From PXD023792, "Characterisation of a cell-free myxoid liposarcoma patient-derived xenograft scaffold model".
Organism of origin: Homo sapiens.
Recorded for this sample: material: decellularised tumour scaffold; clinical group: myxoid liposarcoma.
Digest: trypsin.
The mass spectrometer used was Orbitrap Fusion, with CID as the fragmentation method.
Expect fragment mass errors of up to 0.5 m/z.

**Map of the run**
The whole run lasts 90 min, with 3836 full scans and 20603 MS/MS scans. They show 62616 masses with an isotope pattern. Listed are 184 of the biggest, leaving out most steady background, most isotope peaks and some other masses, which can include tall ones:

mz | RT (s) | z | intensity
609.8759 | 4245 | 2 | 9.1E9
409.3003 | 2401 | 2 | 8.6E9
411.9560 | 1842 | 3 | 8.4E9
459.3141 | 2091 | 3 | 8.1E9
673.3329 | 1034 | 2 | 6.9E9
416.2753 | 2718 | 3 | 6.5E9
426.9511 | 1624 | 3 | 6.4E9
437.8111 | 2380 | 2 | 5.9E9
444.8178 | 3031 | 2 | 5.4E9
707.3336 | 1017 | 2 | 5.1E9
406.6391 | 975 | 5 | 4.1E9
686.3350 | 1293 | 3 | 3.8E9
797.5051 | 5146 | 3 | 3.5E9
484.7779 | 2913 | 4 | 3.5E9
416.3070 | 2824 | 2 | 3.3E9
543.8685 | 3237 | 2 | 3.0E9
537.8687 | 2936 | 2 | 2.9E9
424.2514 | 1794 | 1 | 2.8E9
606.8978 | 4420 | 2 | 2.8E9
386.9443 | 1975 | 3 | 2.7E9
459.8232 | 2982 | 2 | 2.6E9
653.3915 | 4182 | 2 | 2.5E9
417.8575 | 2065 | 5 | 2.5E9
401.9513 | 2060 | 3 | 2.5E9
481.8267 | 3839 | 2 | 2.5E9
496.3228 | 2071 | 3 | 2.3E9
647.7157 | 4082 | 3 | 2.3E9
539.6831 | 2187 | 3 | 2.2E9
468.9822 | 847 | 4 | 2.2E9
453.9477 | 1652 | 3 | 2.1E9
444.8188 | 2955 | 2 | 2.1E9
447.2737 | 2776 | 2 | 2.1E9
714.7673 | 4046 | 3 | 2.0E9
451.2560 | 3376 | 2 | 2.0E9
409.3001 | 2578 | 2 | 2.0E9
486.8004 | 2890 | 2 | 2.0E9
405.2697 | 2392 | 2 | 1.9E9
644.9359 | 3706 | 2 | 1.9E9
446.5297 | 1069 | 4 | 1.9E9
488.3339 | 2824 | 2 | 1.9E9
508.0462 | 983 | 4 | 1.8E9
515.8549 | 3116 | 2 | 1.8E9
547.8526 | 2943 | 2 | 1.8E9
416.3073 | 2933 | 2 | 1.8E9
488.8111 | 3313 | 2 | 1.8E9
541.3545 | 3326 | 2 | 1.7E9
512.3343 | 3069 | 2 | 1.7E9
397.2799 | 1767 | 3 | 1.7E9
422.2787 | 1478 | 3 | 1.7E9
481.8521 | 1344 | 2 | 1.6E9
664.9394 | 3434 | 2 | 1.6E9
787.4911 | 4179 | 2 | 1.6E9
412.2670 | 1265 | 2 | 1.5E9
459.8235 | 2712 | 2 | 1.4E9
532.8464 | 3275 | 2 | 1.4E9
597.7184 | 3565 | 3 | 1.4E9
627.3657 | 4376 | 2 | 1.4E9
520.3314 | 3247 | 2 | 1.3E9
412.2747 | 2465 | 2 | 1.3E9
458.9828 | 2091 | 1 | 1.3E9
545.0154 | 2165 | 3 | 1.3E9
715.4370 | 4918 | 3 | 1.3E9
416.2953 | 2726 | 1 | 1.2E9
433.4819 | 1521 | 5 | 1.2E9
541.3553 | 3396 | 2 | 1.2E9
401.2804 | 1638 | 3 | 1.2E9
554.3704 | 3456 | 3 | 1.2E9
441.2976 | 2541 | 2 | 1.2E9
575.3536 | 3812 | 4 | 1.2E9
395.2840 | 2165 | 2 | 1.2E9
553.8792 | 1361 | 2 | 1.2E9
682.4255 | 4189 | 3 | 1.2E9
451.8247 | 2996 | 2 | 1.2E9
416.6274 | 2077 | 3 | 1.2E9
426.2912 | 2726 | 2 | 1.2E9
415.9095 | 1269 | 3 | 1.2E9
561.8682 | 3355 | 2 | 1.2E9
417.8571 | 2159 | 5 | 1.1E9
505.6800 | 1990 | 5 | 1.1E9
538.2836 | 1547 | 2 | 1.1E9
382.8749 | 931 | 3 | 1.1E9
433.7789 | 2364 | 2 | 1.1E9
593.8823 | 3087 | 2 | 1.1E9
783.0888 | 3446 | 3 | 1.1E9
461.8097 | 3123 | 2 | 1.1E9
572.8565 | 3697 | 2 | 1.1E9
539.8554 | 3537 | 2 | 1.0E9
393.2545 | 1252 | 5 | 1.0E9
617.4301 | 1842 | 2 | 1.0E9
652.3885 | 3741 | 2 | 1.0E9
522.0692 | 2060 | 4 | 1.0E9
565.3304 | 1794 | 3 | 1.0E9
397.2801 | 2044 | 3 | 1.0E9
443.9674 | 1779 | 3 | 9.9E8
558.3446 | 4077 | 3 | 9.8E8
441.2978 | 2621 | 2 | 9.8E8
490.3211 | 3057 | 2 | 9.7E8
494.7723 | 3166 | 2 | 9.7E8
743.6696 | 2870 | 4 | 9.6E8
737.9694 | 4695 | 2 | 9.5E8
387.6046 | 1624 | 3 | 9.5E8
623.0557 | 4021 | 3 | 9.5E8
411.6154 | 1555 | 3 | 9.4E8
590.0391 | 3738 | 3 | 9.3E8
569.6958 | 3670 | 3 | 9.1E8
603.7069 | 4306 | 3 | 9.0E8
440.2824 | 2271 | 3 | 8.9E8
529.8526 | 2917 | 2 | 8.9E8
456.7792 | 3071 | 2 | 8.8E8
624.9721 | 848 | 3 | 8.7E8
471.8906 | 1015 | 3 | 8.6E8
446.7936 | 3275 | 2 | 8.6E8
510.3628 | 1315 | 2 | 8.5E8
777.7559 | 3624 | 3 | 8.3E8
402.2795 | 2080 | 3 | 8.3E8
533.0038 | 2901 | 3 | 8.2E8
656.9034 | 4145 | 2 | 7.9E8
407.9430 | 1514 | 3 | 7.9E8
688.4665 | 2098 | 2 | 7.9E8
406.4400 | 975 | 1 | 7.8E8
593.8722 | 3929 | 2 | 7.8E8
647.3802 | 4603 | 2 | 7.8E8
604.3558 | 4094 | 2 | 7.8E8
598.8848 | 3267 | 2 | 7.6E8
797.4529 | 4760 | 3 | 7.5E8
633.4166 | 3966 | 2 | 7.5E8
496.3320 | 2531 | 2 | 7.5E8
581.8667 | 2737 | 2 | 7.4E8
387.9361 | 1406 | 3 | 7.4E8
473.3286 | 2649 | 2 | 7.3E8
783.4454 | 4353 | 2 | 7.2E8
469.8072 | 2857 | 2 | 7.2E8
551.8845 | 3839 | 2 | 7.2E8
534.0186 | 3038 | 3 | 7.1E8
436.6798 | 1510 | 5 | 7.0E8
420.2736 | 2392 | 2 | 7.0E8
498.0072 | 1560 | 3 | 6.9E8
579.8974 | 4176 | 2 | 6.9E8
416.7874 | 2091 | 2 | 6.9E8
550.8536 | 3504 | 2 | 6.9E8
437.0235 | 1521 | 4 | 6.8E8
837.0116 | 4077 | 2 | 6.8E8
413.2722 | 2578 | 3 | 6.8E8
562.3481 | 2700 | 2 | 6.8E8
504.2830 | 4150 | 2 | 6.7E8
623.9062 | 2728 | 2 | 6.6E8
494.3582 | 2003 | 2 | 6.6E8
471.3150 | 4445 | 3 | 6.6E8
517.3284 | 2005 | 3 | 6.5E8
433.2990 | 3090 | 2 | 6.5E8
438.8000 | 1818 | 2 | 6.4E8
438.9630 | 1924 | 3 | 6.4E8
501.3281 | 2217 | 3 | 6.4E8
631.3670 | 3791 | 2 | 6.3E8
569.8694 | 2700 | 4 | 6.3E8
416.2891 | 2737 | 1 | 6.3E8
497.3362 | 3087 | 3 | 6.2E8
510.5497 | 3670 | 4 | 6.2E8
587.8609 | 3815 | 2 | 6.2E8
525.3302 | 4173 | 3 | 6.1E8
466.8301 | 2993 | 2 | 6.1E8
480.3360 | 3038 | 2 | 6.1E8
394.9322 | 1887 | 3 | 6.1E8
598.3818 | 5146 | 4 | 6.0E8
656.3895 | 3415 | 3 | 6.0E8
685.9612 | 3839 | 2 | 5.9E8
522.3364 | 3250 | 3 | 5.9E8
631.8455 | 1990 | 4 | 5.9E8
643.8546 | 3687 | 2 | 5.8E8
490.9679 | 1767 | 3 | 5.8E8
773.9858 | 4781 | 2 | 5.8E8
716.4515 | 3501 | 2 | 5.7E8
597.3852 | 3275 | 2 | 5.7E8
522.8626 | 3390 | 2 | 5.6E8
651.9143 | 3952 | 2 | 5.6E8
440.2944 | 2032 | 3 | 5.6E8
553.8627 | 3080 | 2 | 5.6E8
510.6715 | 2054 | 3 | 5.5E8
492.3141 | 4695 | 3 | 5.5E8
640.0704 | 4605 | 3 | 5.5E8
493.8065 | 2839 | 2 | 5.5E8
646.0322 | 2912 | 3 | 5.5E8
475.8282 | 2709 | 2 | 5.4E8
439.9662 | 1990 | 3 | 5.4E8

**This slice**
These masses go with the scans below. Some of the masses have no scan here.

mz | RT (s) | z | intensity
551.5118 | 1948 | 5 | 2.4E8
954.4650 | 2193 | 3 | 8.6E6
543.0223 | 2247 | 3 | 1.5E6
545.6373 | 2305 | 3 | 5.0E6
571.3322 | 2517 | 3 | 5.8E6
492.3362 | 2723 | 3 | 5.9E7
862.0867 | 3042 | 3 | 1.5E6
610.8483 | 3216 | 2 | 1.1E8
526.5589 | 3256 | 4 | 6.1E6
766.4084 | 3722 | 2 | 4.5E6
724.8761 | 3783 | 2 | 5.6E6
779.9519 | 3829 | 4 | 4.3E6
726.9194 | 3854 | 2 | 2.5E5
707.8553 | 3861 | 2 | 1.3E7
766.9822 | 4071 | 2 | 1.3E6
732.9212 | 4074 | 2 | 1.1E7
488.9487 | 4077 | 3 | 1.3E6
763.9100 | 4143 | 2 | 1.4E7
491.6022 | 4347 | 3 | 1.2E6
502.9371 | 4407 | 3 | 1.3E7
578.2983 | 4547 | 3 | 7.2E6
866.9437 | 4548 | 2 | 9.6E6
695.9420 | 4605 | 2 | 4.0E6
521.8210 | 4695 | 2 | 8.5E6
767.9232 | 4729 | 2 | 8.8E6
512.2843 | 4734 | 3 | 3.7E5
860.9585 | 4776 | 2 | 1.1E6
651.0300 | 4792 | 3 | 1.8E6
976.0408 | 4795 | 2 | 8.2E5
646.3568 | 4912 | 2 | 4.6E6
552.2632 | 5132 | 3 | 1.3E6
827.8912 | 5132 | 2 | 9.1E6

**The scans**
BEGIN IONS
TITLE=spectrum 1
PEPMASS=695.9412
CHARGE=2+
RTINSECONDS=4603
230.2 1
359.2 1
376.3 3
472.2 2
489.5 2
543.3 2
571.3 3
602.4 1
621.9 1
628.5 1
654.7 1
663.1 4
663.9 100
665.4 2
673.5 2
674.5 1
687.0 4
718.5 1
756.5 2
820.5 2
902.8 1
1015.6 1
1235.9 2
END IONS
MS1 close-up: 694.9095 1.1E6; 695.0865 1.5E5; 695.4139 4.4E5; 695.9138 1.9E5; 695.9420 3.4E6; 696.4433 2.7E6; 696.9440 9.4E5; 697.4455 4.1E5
What each peak is:
m/z 376.3: y1
m/z 489.5: y2
m/z 571.3: b3
m/z 602.4: y3
m/z 687.0: precursor-H2O(2+)
m/z 718.5: b4
m/z 820.5: y5
Plausible peptides: {"[TMT6plex]-ELVM[Oxidation]ALLK[TMT6plex]": "90%"}

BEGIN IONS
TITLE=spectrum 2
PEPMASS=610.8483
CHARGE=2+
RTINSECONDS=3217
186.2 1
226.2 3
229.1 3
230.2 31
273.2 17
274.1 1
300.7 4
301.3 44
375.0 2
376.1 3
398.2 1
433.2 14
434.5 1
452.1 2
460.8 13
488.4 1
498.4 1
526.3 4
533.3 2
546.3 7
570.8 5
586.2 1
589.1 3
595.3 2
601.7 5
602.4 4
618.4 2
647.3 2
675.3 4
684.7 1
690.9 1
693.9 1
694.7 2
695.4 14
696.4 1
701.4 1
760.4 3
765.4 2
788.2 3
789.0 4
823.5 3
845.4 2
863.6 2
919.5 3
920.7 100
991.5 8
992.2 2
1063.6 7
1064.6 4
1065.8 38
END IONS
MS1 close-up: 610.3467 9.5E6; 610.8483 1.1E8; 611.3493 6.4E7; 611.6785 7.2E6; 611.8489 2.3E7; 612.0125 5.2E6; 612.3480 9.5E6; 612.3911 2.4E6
What each peak is:
m/z 273.2: a1
m/z 301.3: b1
m/z 376.1: y1
m/z 433.2: y2
m/z 460.8: y6(2+)
m/z 526.3: b3
m/z 546.3: y3
m/z 675.3: b4
m/z 695.4: y4
m/z 696.4: y4+i
m/z 760.4: a5
m/z 823.5: y5
m/z 845.4: b6
m/z 920.7: y6
Plausible peptides: {"[TMT6plex]-APQC[Methylthio]LGK[TMT6plex]": "99%"}

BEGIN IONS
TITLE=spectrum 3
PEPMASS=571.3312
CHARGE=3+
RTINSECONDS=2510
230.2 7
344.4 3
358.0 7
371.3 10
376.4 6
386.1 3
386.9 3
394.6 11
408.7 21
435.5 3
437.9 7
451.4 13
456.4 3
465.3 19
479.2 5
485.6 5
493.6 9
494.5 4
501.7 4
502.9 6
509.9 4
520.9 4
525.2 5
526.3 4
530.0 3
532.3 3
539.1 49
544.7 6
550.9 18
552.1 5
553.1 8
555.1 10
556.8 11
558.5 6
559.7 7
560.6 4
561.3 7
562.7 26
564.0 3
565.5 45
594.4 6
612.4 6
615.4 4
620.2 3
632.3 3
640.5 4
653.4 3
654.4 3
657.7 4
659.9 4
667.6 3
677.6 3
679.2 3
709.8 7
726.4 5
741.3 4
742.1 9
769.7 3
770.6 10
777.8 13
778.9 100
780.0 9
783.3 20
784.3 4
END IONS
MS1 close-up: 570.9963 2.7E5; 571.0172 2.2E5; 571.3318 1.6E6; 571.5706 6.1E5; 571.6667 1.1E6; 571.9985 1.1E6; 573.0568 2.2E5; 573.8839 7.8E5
What each peak is:
m/z 376.4: y1
m/z 408.7: b3(2+)
m/z 465.3: b4(2+)
m/z 525.2: y2
m/z 550.9: b6(2+)
m/z 565.5: precursor-H2O(3+)
m/z 612.4: y3
m/z 726.4: y4
m/z 783.3: y5
m/z 784.3: y5+i
Plausible peptides: {"[TMT6plex]-K[TMT6plex]QTIGNSC[Methylthio]K[TMT6plex]": "99%"}

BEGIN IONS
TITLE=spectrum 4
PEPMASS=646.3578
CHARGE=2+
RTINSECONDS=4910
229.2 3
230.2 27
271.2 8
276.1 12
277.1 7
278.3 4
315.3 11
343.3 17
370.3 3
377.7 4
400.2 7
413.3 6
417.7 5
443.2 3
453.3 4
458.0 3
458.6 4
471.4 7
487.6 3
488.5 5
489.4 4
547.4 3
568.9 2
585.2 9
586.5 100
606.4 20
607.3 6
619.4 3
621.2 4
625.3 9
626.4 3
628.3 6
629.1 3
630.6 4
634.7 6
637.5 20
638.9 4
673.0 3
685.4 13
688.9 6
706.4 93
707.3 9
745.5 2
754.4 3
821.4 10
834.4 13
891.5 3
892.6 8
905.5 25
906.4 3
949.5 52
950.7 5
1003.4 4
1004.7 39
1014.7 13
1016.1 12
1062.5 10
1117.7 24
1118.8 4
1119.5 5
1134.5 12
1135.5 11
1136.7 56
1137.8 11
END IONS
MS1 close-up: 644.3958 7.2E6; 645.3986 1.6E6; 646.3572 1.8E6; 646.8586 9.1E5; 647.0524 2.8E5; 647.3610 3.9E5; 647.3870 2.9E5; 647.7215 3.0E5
What each peak is:
m/z 271.2: y2-NH3
m/z 315.3: a1
m/z 343.3: b1
m/z 370.3: y3-NH3
m/z 400.2: b2
m/z 453.3: b3-H2O
m/z 471.4: b3
m/z 586.5: b4
m/z 637.5: precursor-H2O(2+)
m/z 685.4: b5
m/z 706.4: y6
m/z 707.3: y6+i
m/z 821.4: y7
m/z 834.4: b6
m/z 892.6: y8
m/z 905.5: b7
m/z 906.4: b7+i
m/z 949.5: y9
m/z 1004.7: b8
m/z 1117.7: b9
m/z 1118.8: b9+i
Plausible peptides: {"[TMT6plex]-LGADVC[Methylthio]AVLR": "99%"}

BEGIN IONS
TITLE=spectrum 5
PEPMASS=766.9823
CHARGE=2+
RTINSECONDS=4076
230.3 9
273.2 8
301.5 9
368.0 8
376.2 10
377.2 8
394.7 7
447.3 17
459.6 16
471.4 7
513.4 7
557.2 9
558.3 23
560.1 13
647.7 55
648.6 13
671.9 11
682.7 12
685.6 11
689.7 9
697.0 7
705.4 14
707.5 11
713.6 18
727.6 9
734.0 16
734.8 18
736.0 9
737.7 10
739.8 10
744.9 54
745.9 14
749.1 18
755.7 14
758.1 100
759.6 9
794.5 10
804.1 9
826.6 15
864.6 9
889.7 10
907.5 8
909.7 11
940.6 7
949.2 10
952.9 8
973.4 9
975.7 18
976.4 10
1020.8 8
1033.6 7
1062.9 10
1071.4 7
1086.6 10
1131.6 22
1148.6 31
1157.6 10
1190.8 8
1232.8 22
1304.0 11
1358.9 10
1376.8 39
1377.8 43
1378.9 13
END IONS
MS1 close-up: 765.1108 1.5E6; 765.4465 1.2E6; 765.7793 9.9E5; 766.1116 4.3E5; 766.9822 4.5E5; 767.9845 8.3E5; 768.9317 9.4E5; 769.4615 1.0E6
What each peak is:
m/z 376.2: y1
m/z 447.3: y2
m/z 471.4: b2
m/z 557.2: a3
m/z 707.5: y4
m/z 713.6: b4
m/z 758.1: precursor-H2O(2+)
m/z 826.6: b5
m/z 973.4: b6
m/z 1062.9: y7
m/z 1086.6: b7
m/z 1157.6: b8
m/z 1190.8: y8
Plausible peptides: {"[TMT6plex]-LQNQLFIAK[TMT6plex]": "99%"}

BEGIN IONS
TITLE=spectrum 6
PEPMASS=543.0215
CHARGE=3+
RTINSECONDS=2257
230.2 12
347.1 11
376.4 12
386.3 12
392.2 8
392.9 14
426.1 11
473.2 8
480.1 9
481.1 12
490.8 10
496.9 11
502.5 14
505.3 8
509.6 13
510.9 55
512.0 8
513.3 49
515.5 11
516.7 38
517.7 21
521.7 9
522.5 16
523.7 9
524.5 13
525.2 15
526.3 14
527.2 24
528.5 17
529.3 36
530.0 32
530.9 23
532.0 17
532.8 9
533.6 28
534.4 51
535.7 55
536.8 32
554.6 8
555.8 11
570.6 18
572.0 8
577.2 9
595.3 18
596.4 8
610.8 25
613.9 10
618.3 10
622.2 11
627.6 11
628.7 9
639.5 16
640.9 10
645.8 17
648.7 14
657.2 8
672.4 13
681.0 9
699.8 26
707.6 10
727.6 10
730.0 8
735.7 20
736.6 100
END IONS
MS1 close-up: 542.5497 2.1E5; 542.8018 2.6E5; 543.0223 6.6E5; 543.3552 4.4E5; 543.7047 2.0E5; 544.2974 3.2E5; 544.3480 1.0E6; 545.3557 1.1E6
What each peak is: none made
Plausible peptides: unassigned

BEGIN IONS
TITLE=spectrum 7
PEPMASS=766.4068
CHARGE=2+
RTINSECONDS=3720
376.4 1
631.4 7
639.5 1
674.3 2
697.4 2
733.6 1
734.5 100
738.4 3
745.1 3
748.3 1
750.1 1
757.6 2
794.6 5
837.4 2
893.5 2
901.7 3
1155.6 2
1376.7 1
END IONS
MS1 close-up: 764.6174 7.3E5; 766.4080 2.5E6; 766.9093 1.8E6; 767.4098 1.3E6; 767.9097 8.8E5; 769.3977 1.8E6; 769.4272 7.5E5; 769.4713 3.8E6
What each peak is:
m/z 376.4: y1
m/z 631.4: y4
m/z 738.4: b4
m/z 794.6: y5
m/z 901.7: b5
Plausible peptides: {"[TMT6plex]-M[Oxidation]C[Methylthio]LVYPASK[TMT6plex]": "90%"}

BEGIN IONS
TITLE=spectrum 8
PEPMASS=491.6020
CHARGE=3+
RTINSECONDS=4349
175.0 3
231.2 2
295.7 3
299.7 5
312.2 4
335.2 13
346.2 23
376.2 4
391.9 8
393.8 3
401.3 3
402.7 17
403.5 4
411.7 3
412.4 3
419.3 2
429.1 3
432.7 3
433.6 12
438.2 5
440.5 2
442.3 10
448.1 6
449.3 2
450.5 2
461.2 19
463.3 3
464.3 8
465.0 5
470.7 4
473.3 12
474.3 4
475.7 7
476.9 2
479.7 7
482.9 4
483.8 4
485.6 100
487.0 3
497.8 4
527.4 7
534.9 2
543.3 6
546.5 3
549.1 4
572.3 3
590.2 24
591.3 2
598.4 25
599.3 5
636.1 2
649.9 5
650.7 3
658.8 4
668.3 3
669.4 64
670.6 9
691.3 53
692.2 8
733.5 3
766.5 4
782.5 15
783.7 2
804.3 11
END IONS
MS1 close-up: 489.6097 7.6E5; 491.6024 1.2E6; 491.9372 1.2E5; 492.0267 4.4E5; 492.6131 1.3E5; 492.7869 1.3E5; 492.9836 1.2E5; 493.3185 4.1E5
What each peak is:
m/z 312.2: y2
m/z 335.2: b5(2+)
m/z 346.2: y5(2+)
m/z 391.9: b6(2+)
m/z 402.7: y6(2+)
m/z 433.6: b7-H2O(2+)
m/z 438.2: y7(2+)
m/z 442.3: b7(2+)
m/z 461.2: y3
m/z 485.6: precursor-H2O(3+)
m/z 527.4: b3
m/z 590.2: y4
m/z 591.3: y4+i
m/z 598.4: b4
m/z 599.3: b4+i
m/z 669.4: b5
m/z 670.6: b5+i
m/z 691.3: y5
m/z 692.2: y5+i
m/z 782.5: b6
m/z 783.7: b6+i
m/z 804.3: y6
Plausible peptides: {"[TMT6plex]-ILAAALTEC[Methylthio]HR": "99%"}

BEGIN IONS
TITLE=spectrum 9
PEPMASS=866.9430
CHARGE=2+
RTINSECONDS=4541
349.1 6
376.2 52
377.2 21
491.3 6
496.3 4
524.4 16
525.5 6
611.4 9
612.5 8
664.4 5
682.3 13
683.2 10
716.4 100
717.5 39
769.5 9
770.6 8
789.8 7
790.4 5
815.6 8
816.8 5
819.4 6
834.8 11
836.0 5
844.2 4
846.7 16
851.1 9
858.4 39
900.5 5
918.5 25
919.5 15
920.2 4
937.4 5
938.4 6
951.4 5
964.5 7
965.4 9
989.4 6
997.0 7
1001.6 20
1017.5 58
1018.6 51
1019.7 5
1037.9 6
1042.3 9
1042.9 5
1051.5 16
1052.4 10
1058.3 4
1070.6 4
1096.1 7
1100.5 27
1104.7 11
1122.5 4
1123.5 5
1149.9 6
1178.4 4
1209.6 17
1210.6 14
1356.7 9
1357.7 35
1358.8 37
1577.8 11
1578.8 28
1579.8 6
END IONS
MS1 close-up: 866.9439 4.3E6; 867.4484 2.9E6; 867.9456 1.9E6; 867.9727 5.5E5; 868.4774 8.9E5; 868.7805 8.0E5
What each peak is:
m/z 349.1: a1
m/z 376.2: y1
m/z 377.2: b1
m/z 491.3: y2
m/z 496.3: a2
m/z 524.4: b2
m/z 525.5: b2+i
m/z 611.4: b3
m/z 664.4: b4-H2O
m/z 682.3: b4
m/z 716.4: y5
m/z 717.5: y5+i
m/z 769.5: b5
m/z 815.6: y6
m/z 816.8: y6+i
m/z 858.4: precursor-H2O(2+)
m/z 900.5: b6-H2O
m/z 918.5: b6
m/z 919.5: b6+i
m/z 964.5: y7
m/z 1017.5: b7
m/z 1051.5: y8
m/z 1052.4: y8+i
m/z 1122.5: y9
m/z 1209.6: y10
m/z 1210.6: y10+i
m/z 1356.7: y11
m/z 1357.7: b11
m/z 1358.8: b11+i
Plausible peptides: {"[TMT6plex]-FFSASC[Methylthio]VPGADK[TMT6plex]": "99%"}

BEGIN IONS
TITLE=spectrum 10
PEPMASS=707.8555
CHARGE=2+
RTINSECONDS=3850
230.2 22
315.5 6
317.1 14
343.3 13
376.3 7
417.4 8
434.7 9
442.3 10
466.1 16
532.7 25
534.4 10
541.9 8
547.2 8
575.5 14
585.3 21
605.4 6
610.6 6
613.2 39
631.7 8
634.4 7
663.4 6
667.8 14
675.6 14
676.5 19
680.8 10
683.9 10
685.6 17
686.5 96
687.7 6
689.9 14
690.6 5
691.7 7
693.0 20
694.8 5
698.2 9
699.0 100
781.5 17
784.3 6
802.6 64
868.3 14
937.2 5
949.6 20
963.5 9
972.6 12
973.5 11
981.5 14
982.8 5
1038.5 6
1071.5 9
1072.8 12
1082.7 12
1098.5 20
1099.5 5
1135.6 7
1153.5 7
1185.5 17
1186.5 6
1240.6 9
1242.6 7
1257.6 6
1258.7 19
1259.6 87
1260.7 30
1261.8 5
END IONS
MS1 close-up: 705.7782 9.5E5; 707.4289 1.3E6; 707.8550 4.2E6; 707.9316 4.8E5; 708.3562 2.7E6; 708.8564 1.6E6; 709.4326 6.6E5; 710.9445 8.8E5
What each peak is:
m/z 317.1: b1
m/z 466.1: b2
m/z 547.2: y5
m/z 585.3: a3
m/z 613.2: b3
m/z 634.4: y6
m/z 699.0: precursor-H2O(2+)
m/z 781.5: b5
m/z 784.3: y8-H2O
m/z 802.6: y8
m/z 868.3: b6
m/z 949.6: y9
m/z 963.5: b7-H2O
m/z 981.5: b7
m/z 1082.7: b8
m/z 1098.5: y10
m/z 1099.5: y10+i
m/z 1135.6: b9-H2O
m/z 1153.5: b9
m/z 1240.6: b10
Plausible peptides: {"[TMT6plex]-SC[Methylthio]FPASLTASR": "99%"}

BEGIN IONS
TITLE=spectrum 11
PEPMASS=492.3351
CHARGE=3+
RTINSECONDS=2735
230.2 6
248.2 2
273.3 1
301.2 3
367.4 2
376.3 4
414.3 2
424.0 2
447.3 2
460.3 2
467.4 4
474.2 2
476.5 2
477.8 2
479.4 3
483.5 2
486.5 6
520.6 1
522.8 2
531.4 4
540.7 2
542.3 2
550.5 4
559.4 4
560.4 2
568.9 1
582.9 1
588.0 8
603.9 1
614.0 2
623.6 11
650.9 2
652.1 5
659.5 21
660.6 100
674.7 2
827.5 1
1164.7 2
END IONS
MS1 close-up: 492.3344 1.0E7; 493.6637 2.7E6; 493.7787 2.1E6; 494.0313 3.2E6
What each peak is:
m/z 301.2: b1
m/z 376.3: y1
m/z 414.3: b2
m/z 424.0: y3(2+)
m/z 467.4: y4(2+)
m/z 486.5: precursor-H2O(3+)
m/z 531.4: y5(2+)
m/z 550.5: b6(2+)
m/z 588.0: y6(2+)
Plausible peptides: {"[TMT6plex]-AIQSLK[TMT6plex]K[TMT6plex]": "90%"}

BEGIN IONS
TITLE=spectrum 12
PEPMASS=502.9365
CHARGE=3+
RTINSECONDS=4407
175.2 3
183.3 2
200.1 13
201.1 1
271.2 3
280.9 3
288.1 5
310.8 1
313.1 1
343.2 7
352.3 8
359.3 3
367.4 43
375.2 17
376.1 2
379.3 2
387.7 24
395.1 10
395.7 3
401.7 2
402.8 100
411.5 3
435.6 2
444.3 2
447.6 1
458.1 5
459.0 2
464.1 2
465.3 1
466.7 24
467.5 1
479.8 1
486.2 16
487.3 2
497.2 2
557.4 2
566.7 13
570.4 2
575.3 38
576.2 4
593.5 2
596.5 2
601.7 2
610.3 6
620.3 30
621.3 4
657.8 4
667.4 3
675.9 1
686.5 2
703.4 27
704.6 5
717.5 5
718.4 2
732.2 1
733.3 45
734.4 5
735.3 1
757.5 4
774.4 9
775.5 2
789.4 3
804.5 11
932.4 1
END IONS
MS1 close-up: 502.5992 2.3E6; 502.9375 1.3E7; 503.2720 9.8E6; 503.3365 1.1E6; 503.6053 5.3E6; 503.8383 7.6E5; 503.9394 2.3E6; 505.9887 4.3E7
What each peak is:
m/z 175.2: y1
m/z 271.2: y2-NH3
m/z 352.3: y6(2+)
m/z 367.4: b5(2+)
m/z 375.2: y3
m/z 376.1: y3+i
m/z 387.7: y7(2+)
m/z 402.8: b6(2+)
m/z 444.3: y8(2+)
m/z 466.7: b7(2+)
m/z 486.2: y4-H2O
m/z 566.7: b9(2+)
m/z 575.3: y5
m/z 576.2: y5+i
m/z 610.3: b10(2+)
m/z 620.3: b4
m/z 621.3: b4+i
m/z 703.4: y6
m/z 733.3: b5
m/z 734.4: b5+i
m/z 774.4: y7
m/z 775.5: y7+i
m/z 804.5: b6
Plausible peptides: {"[TMT6plex]-GLC[Methylthio]AIAQAESLR": "99%"}

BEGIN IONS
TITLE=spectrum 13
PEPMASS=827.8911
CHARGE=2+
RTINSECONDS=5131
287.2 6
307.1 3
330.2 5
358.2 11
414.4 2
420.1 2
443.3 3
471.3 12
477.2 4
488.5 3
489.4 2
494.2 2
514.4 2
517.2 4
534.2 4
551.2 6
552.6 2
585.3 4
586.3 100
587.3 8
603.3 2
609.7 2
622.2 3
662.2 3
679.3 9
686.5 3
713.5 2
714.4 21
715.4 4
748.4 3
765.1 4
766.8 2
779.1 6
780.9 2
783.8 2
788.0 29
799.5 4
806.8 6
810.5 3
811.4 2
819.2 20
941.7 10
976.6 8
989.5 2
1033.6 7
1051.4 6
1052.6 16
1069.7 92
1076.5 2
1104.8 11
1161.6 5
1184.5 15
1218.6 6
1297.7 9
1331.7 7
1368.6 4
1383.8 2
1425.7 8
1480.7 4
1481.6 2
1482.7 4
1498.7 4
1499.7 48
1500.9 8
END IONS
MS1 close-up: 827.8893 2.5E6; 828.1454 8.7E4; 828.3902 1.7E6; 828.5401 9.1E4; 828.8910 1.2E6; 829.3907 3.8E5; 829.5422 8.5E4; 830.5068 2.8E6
What each peak is:
m/z 287.2: b1
m/z 307.1: y2-NH3
m/z 330.2: a2
m/z 358.2: b2
m/z 443.3: a3
m/z 471.3: b3
m/z 477.2: y4-NH3
m/z 494.2: y4
m/z 534.2: y5-NH3
m/z 551.2: y5
m/z 586.3: b4
m/z 587.3: b4+i
m/z 622.2: y6
m/z 662.2: y7-NH3
m/z 679.3: y7
m/z 686.5: a5
m/z 714.4: b5
m/z 715.4: b5+i
m/z 799.5: a6
m/z 810.5: b6-NH3
m/z 819.2: precursor-H2O(2+)
m/z 941.7: y9
m/z 976.6: b7
m/z 1033.6: b8
m/z 1051.4: y10-H2O
m/z 1052.6: y10-NH3
m/z 1069.7: y10
m/z 1076.5: a9
m/z 1104.8: b9
m/z 1161.6: b10
m/z 1184.5: y11
m/z 1218.6: b11
m/z 1297.7: y12
m/z 1331.7: b12
m/z 1368.6: y13
m/z 1480.7: b13
m/z 1481.6: b13+i
Plausible peptides: {"[TMT6plex]-GALDQLC[Methylthio]GAGGLC[Methylthio]R": "99%"}

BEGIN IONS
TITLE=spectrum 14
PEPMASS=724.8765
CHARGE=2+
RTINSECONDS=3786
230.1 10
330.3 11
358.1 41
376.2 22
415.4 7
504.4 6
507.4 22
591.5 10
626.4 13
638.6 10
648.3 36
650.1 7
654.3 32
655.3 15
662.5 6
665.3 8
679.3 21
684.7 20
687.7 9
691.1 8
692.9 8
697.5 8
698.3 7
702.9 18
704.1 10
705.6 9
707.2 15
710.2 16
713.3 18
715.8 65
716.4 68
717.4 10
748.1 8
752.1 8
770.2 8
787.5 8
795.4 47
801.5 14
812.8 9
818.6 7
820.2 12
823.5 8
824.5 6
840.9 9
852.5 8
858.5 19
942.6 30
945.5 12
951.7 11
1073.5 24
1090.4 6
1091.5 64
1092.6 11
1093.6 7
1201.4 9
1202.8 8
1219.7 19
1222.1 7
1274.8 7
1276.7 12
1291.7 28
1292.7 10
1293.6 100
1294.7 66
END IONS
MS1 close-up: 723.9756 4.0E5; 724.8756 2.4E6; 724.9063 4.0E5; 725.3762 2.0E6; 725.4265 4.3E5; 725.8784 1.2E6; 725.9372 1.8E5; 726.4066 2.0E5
What each peak is:
m/z 330.3: a1
m/z 358.1: b1
m/z 376.2: y1
m/z 504.4: y2
m/z 591.5: y3
m/z 626.4: a3
m/z 648.3: y4
m/z 654.3: b3
m/z 655.3: b3+i
m/z 715.8: precursor-H2O(2+)
m/z 795.4: y5
m/z 801.5: b4
m/z 858.5: b5
m/z 942.6: y6
m/z 945.5: b6
m/z 1073.5: b7
m/z 1091.5: y7
m/z 1092.6: y7+i
Plausible peptides: {"[TMT6plex]-QC[Methylthio]FFGSQK[TMT6plex]": "99%"}

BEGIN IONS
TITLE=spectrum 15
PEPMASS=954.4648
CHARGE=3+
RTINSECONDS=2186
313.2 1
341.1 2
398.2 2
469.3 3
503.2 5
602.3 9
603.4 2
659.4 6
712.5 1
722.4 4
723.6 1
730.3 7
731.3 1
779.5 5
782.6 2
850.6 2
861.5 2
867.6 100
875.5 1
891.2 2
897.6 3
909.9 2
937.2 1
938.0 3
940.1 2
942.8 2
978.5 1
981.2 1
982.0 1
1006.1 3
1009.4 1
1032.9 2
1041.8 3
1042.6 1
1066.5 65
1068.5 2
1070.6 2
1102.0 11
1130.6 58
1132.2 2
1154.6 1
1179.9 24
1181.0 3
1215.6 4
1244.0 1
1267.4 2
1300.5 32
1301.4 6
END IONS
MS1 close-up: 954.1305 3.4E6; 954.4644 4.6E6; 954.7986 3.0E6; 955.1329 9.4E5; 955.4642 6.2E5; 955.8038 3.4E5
What each peak is: none made
Plausible peptides: unknown

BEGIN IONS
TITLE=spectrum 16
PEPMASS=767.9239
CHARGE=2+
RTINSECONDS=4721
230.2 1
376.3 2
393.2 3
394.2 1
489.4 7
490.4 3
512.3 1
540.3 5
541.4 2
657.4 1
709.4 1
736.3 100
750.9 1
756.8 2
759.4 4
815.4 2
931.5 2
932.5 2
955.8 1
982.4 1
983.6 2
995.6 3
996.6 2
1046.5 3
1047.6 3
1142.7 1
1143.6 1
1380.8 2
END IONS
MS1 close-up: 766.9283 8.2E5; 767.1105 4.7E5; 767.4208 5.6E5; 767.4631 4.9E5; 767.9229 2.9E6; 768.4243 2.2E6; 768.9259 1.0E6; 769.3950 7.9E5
What each peak is:
m/z 376.3: y1
m/z 393.2: b1
m/z 394.2: b1+i
m/z 489.4: y2
m/z 490.4: y2+i
m/z 512.3: a2
m/z 540.3: b2
m/z 541.4: b2+i
m/z 931.5: b5
m/z 995.6: y6
m/z 996.6: y6+i
m/z 1046.5: b6
Plausible peptides: {"[TMT6plex]-YFPFM[Oxidation]DLK[TMT6plex]": "99%"}

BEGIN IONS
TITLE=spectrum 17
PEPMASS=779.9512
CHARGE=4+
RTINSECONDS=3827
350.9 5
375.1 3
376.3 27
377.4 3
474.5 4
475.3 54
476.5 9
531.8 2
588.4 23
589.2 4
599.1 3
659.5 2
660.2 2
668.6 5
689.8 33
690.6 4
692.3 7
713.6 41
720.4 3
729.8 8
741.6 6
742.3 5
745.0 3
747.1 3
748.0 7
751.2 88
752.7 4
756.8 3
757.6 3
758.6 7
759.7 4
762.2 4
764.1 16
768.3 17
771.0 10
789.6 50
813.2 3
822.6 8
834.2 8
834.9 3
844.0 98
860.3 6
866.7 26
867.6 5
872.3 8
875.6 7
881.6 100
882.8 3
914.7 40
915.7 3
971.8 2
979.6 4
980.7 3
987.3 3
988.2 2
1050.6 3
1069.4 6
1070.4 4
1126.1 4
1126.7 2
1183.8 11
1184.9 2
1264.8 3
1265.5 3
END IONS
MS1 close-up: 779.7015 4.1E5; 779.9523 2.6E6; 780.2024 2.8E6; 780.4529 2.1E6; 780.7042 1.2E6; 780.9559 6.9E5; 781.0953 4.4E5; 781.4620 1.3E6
What each peak is:
m/z 376.3: y1
m/z 377.4: y1+i
m/z 475.3: y2
m/z 476.5: y2+i
m/z 588.4: y3
m/z 589.2: y3+i
m/z 689.8: b13(3+)
m/z 713.6: b14(3+)
m/z 751.2: b15(3+)
m/z 789.6: b16(3+)
m/z 866.7: y5
m/z 867.6: y5+i
m/z 881.6: b18(3+)
m/z 914.7: b19(3+)
m/z 979.6: y6
m/z 1050.6: y7
m/z 1126.1: b15(2+)
m/z 1183.8: b16(2+)
Plausible peptides: {"[TMT6plex]-K[TMT6plex]IPYK[TMT6plex]GGNTM[Oxidation]TGDAIDYLVK[TMT6plex]": "99%"}

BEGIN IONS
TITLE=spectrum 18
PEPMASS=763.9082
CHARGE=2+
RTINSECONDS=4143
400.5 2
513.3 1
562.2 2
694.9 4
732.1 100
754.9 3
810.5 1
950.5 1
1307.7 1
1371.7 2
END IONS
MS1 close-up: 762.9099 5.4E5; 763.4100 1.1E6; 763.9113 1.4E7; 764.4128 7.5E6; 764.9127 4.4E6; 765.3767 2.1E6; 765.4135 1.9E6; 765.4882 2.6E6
What each peak is:
m/z 513.3: b3
m/z 754.9: precursor-H2O(2+)
Plausible peptides: {"[TMT6plex]-GLLGM[Oxidation]C[Methylthio]VGEK[TMT6plex]": "90%"}

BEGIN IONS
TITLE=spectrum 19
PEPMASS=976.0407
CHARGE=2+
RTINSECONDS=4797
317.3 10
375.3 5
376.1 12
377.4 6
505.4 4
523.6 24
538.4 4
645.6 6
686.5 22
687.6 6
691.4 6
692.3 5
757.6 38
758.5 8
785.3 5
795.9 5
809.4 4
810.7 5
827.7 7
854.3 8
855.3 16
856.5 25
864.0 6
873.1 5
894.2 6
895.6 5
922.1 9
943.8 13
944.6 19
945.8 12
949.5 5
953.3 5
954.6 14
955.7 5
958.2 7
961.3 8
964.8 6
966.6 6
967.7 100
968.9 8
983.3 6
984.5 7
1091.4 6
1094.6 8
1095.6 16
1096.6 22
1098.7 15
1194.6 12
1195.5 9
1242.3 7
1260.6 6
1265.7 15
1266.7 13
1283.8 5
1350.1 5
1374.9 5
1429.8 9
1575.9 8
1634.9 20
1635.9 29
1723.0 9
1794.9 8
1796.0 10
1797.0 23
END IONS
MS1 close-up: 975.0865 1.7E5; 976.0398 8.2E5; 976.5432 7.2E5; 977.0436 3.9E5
What each peak is:
m/z 317.3: b1
m/z 376.1: y1
m/z 505.4: y2-H2O
m/z 523.6: y2
m/z 686.5: y3
m/z 687.6: y3+i
m/z 691.4: b4
m/z 757.6: y4
m/z 758.5: y4+i
m/z 854.3: b5
m/z 856.5: y5
m/z 949.5: b6-H2O
m/z 966.6: y6-H2O
m/z 984.5: y6
m/z 1095.6: b7
m/z 1194.6: b8
m/z 1195.5: b8+i
m/z 1260.6: y8
m/z 1265.7: b9
m/z 1266.7: b9+i
m/z 1374.9: y9
m/z 1575.9: b11
m/z 1634.9: y11
Plausible peptides: {"[TMT6plex]-SPYNYLQVAYFK[TMT6plex]": "99%"}

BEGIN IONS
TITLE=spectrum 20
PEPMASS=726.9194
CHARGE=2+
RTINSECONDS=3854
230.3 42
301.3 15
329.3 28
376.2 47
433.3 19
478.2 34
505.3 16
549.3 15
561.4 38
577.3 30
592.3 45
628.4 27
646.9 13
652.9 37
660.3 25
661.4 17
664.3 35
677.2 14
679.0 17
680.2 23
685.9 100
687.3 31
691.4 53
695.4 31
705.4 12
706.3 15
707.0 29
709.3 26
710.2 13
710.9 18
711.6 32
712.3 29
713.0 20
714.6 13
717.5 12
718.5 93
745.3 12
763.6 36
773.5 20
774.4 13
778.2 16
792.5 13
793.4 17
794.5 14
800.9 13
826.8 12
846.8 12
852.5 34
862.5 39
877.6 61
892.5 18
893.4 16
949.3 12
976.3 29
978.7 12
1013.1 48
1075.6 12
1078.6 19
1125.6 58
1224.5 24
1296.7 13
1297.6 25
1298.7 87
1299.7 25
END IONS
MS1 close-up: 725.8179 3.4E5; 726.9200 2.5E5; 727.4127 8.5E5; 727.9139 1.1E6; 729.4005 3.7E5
What each peak is:
m/z 376.2: y1
m/z 433.3: y2
m/z 549.3: b3-H2O
m/z 561.4: y3
m/z 660.3: y4
m/z 680.2: b4
m/z 773.5: y5
m/z 774.4: y5+i
m/z 793.4: b5
m/z 892.5: b6
Plausible peptides: {"[TMT6plex]-C[Methylthio]STILVQGK[TMT6plex]": "90%"}

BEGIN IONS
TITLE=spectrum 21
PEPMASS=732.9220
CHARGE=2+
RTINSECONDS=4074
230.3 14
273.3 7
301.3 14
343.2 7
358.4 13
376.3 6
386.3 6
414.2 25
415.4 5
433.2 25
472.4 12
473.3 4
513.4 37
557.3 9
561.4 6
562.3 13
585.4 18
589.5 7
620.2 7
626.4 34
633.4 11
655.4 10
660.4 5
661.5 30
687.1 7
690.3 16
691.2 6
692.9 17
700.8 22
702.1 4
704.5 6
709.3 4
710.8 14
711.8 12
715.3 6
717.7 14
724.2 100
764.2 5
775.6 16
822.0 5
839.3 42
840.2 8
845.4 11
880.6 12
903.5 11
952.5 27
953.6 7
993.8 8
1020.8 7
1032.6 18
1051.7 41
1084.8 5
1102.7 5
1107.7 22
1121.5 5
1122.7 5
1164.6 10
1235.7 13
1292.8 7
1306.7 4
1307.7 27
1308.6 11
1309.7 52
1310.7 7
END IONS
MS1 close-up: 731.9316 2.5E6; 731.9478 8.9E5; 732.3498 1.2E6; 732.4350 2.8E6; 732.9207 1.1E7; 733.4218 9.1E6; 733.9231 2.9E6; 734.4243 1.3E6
What each peak is:
m/z 273.3: a1
m/z 301.3: b1
m/z 358.4: y1-H2O
m/z 376.3: y1
m/z 386.3: a2
m/z 414.2: b2
m/z 433.2: y2
m/z 513.4: b3
m/z 562.3: y3
m/z 626.4: b4
m/z 633.4: y4
m/z 690.3: y5
m/z 691.2: y5+i
m/z 724.2: precursor-H2O(2+)
m/z 775.6: b5
m/z 839.3: y6
m/z 840.2: y6+i
m/z 903.5: b7
m/z 952.5: y7
m/z 953.6: y7+i
m/z 1032.6: b8
m/z 1051.7: y8
m/z 1164.6: y9
Plausible peptides: {"[TMT6plex]-AIVIC[Methylthio]GAEGK[TMT6plex]": "99%"}

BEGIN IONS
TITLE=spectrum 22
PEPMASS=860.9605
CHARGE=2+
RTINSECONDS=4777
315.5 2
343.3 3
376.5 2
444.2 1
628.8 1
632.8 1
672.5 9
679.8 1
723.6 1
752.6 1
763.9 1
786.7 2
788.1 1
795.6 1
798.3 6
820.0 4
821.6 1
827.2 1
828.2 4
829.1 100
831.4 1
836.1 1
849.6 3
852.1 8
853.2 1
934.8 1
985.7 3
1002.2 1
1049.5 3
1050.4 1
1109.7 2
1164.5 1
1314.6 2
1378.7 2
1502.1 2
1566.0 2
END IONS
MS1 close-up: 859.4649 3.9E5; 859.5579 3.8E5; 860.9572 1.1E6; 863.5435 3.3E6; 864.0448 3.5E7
What each peak is:
m/z 343.3: b1
m/z 672.5: b4
m/z 852.1: precursor-H2O(2+)
m/z 1049.5: y6
m/z 1050.4: y6+i
Plausible peptides: {"[TMT6plex]-ITLDC[Methylthio]IM[Oxidation]TYK[TMT6plex]": "90%"}

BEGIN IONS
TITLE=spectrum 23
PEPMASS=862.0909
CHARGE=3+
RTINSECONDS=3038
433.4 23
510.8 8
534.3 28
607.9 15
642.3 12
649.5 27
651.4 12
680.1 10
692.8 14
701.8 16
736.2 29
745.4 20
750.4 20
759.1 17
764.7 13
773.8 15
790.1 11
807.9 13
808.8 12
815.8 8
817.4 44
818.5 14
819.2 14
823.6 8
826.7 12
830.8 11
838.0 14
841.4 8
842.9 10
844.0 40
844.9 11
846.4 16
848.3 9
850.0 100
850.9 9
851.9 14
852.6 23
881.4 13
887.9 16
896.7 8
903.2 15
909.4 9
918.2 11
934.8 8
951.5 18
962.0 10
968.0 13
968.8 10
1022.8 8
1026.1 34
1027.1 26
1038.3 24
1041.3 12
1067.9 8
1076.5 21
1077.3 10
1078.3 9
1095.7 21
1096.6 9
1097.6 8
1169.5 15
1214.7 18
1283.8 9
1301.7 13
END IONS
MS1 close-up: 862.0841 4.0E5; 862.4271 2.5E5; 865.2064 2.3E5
What each peak is:
m/z 433.4: y2
m/z 510.8: y8-H2O(2+)
m/z 534.3: y3 or b8(2+)
m/z 607.9: b9(2+)
m/z 649.5: y4
m/z 651.4: b10(2+)
m/z 701.8: b11(2+)
m/z 745.4: b12(2+)
m/z 750.4: y5
m/z 815.8: y14-NH3(2+)
m/z 817.4: b14(2+)
m/z 918.2: b16(2+)
m/z 951.5: y7
m/z 1026.1: b18(2+)
m/z 1076.5: b19(2+)
m/z 1095.7: y9
m/z 1096.6: y9+i
m/z 1214.7: b9
m/z 1283.8: y11
m/z 1301.7: b10
Plausible peptides: {"TK[TMT6plex]SC[Methylthio]SGVEFSTSGSSNTDTGK[TMT6plex]": "90%"}

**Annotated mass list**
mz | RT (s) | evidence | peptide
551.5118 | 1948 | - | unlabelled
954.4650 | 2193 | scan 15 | unlabelled
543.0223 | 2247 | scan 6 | unlabelled
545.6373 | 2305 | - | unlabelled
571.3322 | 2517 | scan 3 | [TMT6plex]-K[TMT6plex]QTIGNSC[Methylthio]K[TMT6plex]
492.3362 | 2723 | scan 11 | [TMT6plex]-AIQSLK[TMT6plex]K[TMT6plex]
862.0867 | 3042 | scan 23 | TK[TMT6plex]SC[Methylthio]SGVEFSTSGSSNTDTGK[TMT6plex]
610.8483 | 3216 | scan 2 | [TMT6plex]-APQC[Methylthio]LGK[TMT6plex]
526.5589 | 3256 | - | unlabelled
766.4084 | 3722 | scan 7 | [TMT6plex]-M[Oxidation]C[Methylthio]LVYPASK[TMT6plex]
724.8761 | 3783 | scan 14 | [TMT6plex]-QC[Methylthio]FFGSQK[TMT6plex]
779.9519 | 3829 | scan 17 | [TMT6plex]-K[TMT6plex]IPYK[TMT6plex]GGNTM[Oxidation]TGDAIDYLVK[TMT6plex]
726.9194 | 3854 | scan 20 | [TMT6plex]-C[Methylthio]STILVQGK[TMT6plex]
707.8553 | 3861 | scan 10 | [TMT6plex]-SC[Methylthio]FPASLTASR
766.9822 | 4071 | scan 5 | [TMT6plex]-LQNQLFIAK[TMT6plex]
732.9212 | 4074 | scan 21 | [TMT6plex]-AIVIC[Methylthio]GAEGK[TMT6plex]
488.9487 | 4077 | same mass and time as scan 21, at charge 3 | [TMT6plex]-AIVIC[Methylthio]GAEGK[TMT6plex]
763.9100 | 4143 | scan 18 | [TMT6plex]-GLLGM[Oxidation]C[Methylthio]VGEK[TMT6plex]
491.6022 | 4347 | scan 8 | [TMT6plex]-ILAAALTEC[Methylthio]HR
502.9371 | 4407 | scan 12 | [TMT6plex]-GLC[Methylthio]AIAQAESLR
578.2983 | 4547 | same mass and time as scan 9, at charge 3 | [TMT6plex]-FFSASC[Methylthio]VPGADK[TMT6plex]
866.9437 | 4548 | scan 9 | [TMT6plex]-FFSASC[Methylthio]VPGADK[TMT6plex]
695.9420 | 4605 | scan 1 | [TMT6plex]-ELVM[Oxidation]ALLK[TMT6plex]
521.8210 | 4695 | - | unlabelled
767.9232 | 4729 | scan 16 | [TMT6plex]-YFPFM[Oxidation]DLK[TMT6plex]
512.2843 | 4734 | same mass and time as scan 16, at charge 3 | [TMT6plex]-YFPFM[Oxidation]DLK[TMT6plex]
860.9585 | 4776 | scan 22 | [TMT6plex]-ITLDC[Methylthio]IM[Oxidation]TYK[TMT6plex]
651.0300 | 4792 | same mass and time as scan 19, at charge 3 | [TMT6plex]-SPYNYLQVAYFK[TMT6plex]
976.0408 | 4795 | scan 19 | [TMT6plex]-SPYNYLQVAYFK[TMT6plex]
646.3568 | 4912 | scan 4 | [TMT6plex]-LGADVC[Methylthio]AVLR
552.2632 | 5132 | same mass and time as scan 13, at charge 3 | [TMT6plex]-GALDQLC[Methylthio]GAGGLC[Methylthio]R
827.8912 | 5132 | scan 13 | [TMT6plex]-GALDQLC[Methylthio]GAGGLC[Methylthio]R